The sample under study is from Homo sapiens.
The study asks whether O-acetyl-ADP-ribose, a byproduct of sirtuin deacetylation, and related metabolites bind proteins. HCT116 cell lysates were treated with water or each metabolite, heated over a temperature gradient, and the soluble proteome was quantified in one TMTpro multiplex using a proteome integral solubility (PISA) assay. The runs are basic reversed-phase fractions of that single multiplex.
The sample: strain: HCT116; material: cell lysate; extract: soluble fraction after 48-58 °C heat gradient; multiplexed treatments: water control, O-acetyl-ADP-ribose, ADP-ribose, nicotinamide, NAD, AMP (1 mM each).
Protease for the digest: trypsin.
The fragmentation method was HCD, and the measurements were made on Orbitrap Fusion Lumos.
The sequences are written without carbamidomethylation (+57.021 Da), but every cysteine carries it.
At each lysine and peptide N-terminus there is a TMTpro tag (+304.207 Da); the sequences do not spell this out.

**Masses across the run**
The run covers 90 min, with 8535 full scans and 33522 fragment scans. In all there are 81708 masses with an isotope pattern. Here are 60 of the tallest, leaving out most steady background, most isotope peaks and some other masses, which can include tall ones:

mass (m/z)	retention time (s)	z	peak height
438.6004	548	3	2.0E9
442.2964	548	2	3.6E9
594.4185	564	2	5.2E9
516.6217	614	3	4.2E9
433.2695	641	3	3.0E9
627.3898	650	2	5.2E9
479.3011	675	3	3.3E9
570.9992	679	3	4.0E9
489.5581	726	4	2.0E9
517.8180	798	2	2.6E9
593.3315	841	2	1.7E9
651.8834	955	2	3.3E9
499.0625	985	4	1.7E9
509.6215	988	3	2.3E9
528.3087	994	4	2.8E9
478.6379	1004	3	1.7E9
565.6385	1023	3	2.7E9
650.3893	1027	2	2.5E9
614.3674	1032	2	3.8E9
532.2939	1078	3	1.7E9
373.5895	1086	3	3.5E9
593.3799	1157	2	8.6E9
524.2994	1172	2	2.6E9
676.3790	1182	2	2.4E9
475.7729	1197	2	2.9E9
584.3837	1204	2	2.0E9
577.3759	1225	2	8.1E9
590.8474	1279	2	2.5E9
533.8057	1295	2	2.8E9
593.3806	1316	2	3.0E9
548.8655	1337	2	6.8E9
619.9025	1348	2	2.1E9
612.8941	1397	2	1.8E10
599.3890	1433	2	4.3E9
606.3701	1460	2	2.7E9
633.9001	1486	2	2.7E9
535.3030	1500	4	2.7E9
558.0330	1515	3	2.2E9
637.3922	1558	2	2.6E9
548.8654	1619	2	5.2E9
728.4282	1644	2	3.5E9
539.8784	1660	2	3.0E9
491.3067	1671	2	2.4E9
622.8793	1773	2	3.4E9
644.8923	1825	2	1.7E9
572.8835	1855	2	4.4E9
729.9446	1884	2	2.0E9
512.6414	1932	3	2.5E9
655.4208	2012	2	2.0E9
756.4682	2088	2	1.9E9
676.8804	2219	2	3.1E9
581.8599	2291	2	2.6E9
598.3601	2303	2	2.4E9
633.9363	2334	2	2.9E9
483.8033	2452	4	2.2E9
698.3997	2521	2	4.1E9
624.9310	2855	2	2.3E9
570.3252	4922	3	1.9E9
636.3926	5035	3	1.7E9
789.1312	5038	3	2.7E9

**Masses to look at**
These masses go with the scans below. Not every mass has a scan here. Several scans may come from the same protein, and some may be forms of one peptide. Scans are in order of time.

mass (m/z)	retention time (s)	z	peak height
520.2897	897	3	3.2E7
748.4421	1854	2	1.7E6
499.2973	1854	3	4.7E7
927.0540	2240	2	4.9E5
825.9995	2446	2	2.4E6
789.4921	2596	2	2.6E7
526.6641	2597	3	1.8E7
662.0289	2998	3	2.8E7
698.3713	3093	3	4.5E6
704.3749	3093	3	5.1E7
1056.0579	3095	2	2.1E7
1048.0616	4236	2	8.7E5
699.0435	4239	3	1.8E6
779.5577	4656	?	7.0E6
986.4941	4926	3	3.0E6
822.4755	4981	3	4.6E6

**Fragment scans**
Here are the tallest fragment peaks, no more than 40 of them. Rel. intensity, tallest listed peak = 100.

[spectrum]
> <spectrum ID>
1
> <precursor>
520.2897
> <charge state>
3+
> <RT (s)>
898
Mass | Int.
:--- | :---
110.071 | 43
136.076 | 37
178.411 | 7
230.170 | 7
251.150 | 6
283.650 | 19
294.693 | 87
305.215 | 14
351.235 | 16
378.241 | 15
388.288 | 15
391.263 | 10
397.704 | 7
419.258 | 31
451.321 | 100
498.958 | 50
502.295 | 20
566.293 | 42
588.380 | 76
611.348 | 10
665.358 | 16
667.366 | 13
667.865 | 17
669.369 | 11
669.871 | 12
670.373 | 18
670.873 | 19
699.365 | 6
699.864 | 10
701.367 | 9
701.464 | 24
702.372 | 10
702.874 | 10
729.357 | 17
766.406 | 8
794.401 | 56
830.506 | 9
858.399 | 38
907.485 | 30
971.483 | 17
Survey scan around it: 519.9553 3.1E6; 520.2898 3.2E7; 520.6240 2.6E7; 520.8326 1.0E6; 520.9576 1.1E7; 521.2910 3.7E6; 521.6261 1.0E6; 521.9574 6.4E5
Suggested sequence: NM[Oxidation]YELHK
Certainty: 0.99
Next best: none
Protein: Eukaryotic translation initiation factor 3 subunit F (EIF3F, O00303)
Peak labels: imm. H (110.071) | imm. Y (136.076) | internal LH (251.150) | y2 2+ (294.693) | tag ion (305.215) | y3 2+ (351.235) | a1 (391.263) | b1 (419.258) | y1 (451.321) | p-CH4SO 3+ (498.958) | b2-CH4SO (502.295) | b2 (566.293) | y2 (588.380) | b3-CH4SO (665.358) | a3 (701.367) | y3 (701.464) | b3 (729.357) | b4-CH4SO (794.401) | y4 (830.506) | b4 (858.399) | b5-CH4SO (907.485) | b5 (971.483)

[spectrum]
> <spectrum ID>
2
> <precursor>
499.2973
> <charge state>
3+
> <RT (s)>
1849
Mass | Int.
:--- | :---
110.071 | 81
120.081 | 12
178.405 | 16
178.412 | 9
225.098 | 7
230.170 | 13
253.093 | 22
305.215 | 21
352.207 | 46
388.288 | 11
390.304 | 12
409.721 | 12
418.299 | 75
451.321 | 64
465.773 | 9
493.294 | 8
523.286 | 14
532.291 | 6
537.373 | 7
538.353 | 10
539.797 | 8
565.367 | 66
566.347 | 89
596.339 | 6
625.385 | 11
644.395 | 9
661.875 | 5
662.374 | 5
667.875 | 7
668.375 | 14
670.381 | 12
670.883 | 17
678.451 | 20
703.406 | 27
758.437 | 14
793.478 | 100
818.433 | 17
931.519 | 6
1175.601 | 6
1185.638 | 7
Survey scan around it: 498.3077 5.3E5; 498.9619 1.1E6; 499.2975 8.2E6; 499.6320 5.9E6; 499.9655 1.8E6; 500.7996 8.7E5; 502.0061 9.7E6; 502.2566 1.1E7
Suggested sequence: LFLDHDK
Certainty: 0.99
Next best: none
Protein: Retinoblastoma-associated protein (RB1, P06400)
Peak labels: imm. H (110.071) | imm. F (120.081) | internal DH-CO (225.098) | internal DH (253.093) | tag ion (305.215) | y3 2+ (352.207) | a1 (390.304) | y4 2+ (409.721) | b1 (418.299) | y1 (451.321) | b5 2+ (465.773) | p-H2O 3+ (493.294) | b6 2+ (523.286) | a2 (537.373) | y6 2+ (539.797) | b2 (565.367) | y2 (566.347) | b3 (678.451) | y3 (703.406) | b4 (793.478) | y4 (818.433) | y5 (931.519)

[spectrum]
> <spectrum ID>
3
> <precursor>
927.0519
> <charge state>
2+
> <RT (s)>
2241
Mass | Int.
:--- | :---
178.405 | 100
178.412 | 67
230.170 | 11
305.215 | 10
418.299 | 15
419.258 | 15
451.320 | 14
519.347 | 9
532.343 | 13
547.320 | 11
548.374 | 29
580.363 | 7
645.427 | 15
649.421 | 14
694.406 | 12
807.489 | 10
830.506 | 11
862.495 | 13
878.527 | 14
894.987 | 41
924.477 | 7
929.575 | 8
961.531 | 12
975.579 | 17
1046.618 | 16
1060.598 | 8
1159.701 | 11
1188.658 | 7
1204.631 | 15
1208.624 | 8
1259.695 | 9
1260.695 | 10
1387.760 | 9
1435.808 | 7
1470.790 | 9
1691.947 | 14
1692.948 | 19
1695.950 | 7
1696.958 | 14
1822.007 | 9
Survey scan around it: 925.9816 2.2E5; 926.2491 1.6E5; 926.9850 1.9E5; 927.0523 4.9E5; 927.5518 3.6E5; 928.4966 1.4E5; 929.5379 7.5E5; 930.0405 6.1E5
Suggested sequence: LTQSQIALNEK
Certainty: 0.99
Next best: none
Protein: Eukaryotic translation initiation factor 3 subunit F (EIF3F, O00303)
Peak labels: tag ion (305.215) | b1 (418.299) | y1 (451.320) | b2 (519.347) | y2 (580.363) | y3 (694.406) | y4 (807.489) | b5 (862.495) | y5 (878.527) | b6 (975.579) | b7 (1046.618) | b8 (1159.701) | y10 (1435.808)

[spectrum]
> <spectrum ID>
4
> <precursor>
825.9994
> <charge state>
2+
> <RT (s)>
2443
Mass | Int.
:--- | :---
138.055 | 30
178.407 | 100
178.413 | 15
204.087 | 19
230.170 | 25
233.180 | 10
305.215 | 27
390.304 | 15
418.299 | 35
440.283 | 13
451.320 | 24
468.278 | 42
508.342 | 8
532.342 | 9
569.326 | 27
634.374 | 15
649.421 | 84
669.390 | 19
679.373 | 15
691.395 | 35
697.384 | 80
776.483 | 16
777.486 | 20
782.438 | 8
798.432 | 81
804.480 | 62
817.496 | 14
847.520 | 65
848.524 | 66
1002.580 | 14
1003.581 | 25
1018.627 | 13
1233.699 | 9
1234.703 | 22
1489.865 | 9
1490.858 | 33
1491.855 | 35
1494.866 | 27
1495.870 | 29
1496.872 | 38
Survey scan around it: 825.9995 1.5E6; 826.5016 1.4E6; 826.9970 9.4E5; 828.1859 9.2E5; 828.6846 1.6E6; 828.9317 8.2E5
Suggested sequence: ISEGLPTPTK
Certainty: 0.99
Next best: none
Protein: Retinoblastoma-associated protein (RB1, P06400)
Peak labels: tag ion (305.215) | a1 (390.304) | b1 (418.299) | y1 (451.320) | b3 (634.374) | y3 (649.421) | b4 (691.395) | a5 (776.483) | b5 (804.480) | y5 (847.520) | y5 isotope (848.524) | b7 (1002.580) | y9 (1233.699)

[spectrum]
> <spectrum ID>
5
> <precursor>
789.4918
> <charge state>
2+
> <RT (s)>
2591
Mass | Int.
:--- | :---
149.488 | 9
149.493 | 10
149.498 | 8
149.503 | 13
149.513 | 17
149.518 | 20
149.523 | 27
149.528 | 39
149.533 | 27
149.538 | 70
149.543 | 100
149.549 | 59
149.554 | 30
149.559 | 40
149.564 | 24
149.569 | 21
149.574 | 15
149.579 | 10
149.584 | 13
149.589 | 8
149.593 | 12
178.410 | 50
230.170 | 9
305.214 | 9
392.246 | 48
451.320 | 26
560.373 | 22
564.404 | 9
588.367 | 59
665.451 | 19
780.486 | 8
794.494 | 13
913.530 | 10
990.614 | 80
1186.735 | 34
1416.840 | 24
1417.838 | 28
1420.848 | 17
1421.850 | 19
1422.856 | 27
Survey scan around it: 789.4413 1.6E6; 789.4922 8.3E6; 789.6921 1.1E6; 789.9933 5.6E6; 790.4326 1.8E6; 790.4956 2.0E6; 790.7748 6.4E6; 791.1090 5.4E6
Suggested sequence: SPVPVETLK
Certainty: 0.99
Next best: none
Protein: Leucine-rich repeat flightless-interacting protein 1 (LRRFIP1, Q32MZ4)
Peak labels: tag ion (305.214) | b1 (392.246) | y1 (451.320) | a3 (560.373) | y2 (564.404) | b3 (588.367) | y3 (665.451) | p-H2O 2+ (780.486) | y4 (794.494) | b6 (913.530) | y6 (990.614) | y8 (1186.735)

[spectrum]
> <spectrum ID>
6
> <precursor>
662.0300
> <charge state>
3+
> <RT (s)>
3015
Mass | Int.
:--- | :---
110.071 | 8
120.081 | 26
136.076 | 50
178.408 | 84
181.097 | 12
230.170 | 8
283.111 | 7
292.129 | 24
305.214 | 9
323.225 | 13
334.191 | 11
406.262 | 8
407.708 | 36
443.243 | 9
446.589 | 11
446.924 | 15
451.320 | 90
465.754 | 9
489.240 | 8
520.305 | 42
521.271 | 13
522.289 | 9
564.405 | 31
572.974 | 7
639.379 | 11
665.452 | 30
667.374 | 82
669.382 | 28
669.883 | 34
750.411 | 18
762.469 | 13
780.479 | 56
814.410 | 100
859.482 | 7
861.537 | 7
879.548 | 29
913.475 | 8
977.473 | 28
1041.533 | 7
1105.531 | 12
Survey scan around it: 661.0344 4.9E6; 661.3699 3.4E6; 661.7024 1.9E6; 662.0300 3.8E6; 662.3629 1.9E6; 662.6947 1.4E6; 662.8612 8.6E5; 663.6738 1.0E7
Suggested sequence: TNFM[Oxidation]YQVDTLK
Certainty: 0.99
Next best: none
Protein: Leucine-rich repeat flightless-interacting protein 1 (LRRFIP1, Q32MZ4)
Peak labels: imm. F (120.081) | imm. Y (136.076) | internal YQ (292.129) | tag ion (305.214) | b1 (406.262) | y1 (451.320) | b2 (520.305) | y2 (564.405) | a3 (639.379) | y3 (665.452) | b3 (667.374) | b4-CH4SO (750.411) | y4-H2O (762.469) | y4 (780.479) | b4 (814.410) | y5-H2O (861.537) | y5 (879.548) | b5-CH4SO (913.475) | b5 (977.473) | b6-CH4SO (1041.533) | b6 (1105.531)

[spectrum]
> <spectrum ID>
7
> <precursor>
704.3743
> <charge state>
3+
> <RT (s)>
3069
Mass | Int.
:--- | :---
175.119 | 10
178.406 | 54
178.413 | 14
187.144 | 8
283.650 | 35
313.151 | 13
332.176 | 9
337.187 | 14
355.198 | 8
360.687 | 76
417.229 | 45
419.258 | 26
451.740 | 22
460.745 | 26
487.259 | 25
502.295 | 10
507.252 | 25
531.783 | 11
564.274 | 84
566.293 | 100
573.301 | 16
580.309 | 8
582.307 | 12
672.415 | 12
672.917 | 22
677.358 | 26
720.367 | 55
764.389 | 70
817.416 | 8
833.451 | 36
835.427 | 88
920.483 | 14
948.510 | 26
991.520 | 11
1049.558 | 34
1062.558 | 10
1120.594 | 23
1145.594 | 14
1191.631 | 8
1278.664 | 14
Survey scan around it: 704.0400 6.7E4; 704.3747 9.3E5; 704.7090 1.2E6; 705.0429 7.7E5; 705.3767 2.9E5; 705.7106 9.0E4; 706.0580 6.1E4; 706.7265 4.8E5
Suggested sequence: NM[Oxidation]PGLSAATLASLGGTSSR
Certainty: 0.99
Next best: none
Protein: Leucine-rich repeat flightless-interacting protein 1 (LRRFIP1, Q32MZ4)
Peak labels: y1 (175.119) | internal PGLS (355.198) | b1 (419.258) | b2-CH4SO (502.295) | y5 (507.252) | y6 (564.274) | b2 (566.293) | y7 (677.358) | b4 (720.367) | y8 (764.389) | y9-H2O (817.416) | b5 (833.451) | y9 (835.427) | b6 (920.483) | y10 (948.510) | b7 (991.520) | y11 (1049.558) | b8 (1062.558) | y12 (1120.594) | b9-H2O (1145.594) | y13 (1191.631) | y14 (1278.664)

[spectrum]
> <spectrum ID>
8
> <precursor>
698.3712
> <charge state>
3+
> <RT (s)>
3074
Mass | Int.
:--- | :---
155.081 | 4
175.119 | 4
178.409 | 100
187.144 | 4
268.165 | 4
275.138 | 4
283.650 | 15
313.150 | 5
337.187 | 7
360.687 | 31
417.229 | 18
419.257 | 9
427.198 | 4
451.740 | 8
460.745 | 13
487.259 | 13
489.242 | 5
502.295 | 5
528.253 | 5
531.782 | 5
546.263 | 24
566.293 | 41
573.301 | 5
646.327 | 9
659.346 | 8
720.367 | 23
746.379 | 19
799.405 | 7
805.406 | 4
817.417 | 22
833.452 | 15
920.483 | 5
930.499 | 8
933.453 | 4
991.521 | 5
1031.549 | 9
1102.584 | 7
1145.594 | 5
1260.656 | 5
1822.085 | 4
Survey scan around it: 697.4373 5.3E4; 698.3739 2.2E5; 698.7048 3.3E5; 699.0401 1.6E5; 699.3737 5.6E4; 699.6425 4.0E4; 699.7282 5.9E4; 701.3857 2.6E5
Suggested sequence: NM[Oxidation]PGLSAATLASLGGT[Dehydrated]SSR
Certainty: 0.35
Next best: NM[Oxidation]PGLSAATLASLGGTSS[Dehydrated]R - 0.25; NM[Oxidation]PGLSAATLASLGGTS[Dehydrated]SR - 0.25
The site of the modification is ambiguous.
Protein: Leucine-rich repeat flightless-interacting protein 1 (LRRFIP1, Q32MZ4)
Peak labels, taking the likeliest candidate: internal PG (155.081) | y1 (175.119) | internal PGL (268.165) | b1 (419.257) | y5 (489.242) | b2-CH4SO (502.295) | y6-H2O (528.253) | y6 (546.263) | b2 (566.293) | y7 (659.346) | b4 (720.367) | y8 (746.379) | y9-H2O (799.405) | y9 (817.417) | b5 (833.452) | b6 (920.483) | y10 (930.499) | b7 (991.521) | y11 (1031.549) | y12 (1102.584) | b9-H2O (1145.594) | y14 (1260.656)

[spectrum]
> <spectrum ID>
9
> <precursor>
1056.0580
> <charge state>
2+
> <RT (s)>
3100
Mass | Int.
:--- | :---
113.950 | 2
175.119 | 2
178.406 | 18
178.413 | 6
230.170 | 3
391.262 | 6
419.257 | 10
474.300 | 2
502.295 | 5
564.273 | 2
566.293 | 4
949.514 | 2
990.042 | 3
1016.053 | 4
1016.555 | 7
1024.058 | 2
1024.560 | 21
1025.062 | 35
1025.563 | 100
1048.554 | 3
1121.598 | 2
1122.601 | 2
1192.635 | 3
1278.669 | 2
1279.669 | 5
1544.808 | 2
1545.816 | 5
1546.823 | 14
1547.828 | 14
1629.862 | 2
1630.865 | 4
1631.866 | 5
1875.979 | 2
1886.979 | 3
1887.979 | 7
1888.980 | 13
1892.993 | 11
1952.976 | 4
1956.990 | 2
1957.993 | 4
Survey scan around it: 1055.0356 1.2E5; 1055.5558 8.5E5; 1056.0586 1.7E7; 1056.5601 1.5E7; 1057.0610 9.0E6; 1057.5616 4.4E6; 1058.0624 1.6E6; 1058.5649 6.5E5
The same neutral mass as scan 7, at another charge. The peaks in common include that scan's b1, b2, y1, y6 and y14.
Suggested sequence: NM[Oxidation]PGLSAATLASLGGTSSR
Certainty: 0.90
Next best: none
Protein: Leucine-rich repeat flightless-interacting protein 1 (LRRFIP1, Q32MZ4)
Peak labels: y1 (175.119) | a1 (391.262) | b1 (419.257) | b2-CH4SO (502.295) | y6 (564.273) | b2 (566.293) | p-CH4SO 2+ (1024.058) | y14 (1278.669) | y17 (1545.816) | b13 (1547.828)

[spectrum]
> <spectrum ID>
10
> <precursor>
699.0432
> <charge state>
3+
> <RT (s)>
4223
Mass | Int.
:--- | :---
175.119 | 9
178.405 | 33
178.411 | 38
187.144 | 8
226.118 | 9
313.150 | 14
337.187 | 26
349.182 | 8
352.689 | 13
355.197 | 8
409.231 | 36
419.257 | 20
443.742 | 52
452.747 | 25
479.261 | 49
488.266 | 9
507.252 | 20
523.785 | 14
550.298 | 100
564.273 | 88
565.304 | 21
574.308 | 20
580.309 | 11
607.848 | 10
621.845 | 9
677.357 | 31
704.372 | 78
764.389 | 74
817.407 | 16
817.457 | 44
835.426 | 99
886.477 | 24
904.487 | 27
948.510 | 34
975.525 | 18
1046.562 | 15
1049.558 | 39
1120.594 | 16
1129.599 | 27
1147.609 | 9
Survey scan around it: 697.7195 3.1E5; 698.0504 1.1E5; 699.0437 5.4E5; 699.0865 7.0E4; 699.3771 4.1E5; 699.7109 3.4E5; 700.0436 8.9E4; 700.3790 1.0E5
Compared with scan 7, the neutral mass is about 15.99 Da lighter. Shared peaks include scan 7's y5, y6, y7, y8, y9, y10, y11 and y12. Moved by the same mass: scan 7's b2 to 550.298, b4 to 704.372, b5 to 817.457, b6 to 904.487, b7 to 975.525.
Suggested sequence: NMPGLSAATLASLGGTSSR
Certainty: 0.99
Next best: none
Protein: Leucine-rich repeat flightless-interacting protein 1 (LRRFIP1, Q32MZ4)
Peak labels: y1 (175.119) | y3 (349.182) | internal PGLS (355.197) | b1 (419.257) | y5 (507.252) | b2 (550.298) | y6 (564.273) | y7 (677.357) | b4 (704.372) | y8 (764.389) | b5 (817.457) | y9 (835.426) | b6-H2O (886.477) | b6 (904.487) | y10 (948.510) | b7 (975.525) | b8 (1046.562) | y11 (1049.558) | y12 (1120.594) | b9-H2O (1129.599) | b9 (1147.609)

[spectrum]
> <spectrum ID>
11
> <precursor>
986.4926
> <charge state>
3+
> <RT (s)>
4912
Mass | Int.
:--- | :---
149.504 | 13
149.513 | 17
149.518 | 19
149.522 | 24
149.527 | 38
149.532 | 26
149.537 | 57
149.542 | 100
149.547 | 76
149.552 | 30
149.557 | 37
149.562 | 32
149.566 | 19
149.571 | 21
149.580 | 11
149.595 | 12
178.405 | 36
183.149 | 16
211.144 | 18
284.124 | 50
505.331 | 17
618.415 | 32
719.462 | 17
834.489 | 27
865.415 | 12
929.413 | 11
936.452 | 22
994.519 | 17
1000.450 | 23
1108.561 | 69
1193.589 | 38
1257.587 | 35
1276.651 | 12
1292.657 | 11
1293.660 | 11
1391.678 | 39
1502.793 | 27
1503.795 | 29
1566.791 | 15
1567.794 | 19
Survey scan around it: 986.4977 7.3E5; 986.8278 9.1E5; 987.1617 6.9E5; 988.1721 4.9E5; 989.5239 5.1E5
Suggested sequence: SLLTDCNPADPLVGSIATQYM[Oxidation]TNR
Certainty: 0.90
Next best: none
Protein: Ubiquitin-conjugating enzyme E2 E1 (UBE2E1, P51965) (or a close relative)
Peak labels: internal PAD (284.124) | b2 (505.331) | b3 (618.415) | b4 (719.462) | b5 (834.489) | y7-CH4SO (865.415) | y7 (929.413) | y8-CH4SO (936.452) | b6 (994.519) | y8 (1000.450) | b7 (1108.561) | y11-CH4SO (1193.589) | y11 (1257.587) | b9 (1276.651) | y12-CH4SO (1292.657) | y12-CH4SO isotope (1293.660) | b10 (1391.678) | y14-CH4SO (1502.793) | y14-CH4SO isotope (1503.795) | y14 (1566.791) | y14 isotope (1567.794)

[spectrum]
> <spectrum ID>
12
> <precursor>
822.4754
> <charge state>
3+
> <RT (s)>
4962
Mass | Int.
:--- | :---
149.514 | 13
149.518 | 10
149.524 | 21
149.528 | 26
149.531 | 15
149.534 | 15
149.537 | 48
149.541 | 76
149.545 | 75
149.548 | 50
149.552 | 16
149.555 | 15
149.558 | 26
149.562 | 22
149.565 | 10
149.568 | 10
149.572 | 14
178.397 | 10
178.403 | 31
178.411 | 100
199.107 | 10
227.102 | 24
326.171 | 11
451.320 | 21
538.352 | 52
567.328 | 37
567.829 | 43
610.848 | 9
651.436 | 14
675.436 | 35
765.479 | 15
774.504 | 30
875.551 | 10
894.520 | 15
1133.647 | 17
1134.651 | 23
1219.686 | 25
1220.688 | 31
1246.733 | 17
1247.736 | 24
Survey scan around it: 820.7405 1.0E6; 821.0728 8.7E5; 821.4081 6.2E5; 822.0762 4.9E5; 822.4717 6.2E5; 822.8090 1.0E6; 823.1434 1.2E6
Suggested sequence: SLGLVTSNGLPEVENLSK
Certainty: 0.99
Next best: none
Protein: Retinoblastoma-associated protein (RB1, P06400)
Peak labels: internal PEV (326.171) | y1 (451.320) | y2 (538.352) | y3 (651.436) | b4 (675.436) | y4 (765.479) | b5 (774.504) | b6 (875.551) | y5 (894.520) | b9 (1133.647) | b9 isotope (1134.651) | y8 (1219.686) | y8 isotope (1220.688) | b10 (1246.733) | b10 isotope (1247.736)

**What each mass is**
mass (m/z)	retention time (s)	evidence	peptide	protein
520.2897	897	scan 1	NM[Oxidation]YELHK	EIF3F
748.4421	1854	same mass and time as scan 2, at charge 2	LFLDHDK	RB1
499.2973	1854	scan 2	LFLDHDK	RB1
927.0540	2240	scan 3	LTQSQIALNEK	EIF3F
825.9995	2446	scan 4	ISEGLPTPTK	RB1
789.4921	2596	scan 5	SPVPVETLK	LRRFIP1
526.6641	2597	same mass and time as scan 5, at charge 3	SPVPVETLK	LRRFIP1
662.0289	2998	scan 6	TNFM[Oxidation]YQVDTLK	LRRFIP1
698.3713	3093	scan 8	NM[Oxidation]PGLSAATLASLGGT[Dehydrated]SSR (site uncertain)	LRRFIP1
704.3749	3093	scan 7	NM[Oxidation]PGLSAATLASLGGTSSR	LRRFIP1
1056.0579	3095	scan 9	NM[Oxidation]PGLSAATLASLGGTSSR	LRRFIP1
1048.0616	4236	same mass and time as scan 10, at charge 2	NMPGLSAATLASLGGTSSR	LRRFIP1
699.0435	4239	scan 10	NMPGLSAATLASLGGTSSR	LRRFIP1
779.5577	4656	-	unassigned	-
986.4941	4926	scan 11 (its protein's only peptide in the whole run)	SLLTDCNPADPLVGSIATQYM[Oxidation]TNR	UBE2E1 (or a close relative) (rests on one peptide)
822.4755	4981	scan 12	SLGLVTSNGLPEVENLSK	RB1

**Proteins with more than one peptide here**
- Scans 1 and 3: 2 peptides of Eukaryotic translation initiation factor 3 subunit F (EIF3F, O00303). These scans cover residues 155-161 and 343-353 of its 357 residues.
- Scans 2, 4 and 12: 3 peptides of Retinoblastoma-associated protein (RB1, P06400). These scans cover residues 302-319, 335-341 and 815-824 of its 928 residues.
- Scans 5, 6, 7, 8, 9 and 10: 3 peptides of Leucine-rich repeat flightless-interacting protein 1 (LRRFIP1, Q32MZ4). These scans cover residues 99-117, 186-196 and 581-589 of its 808 residues.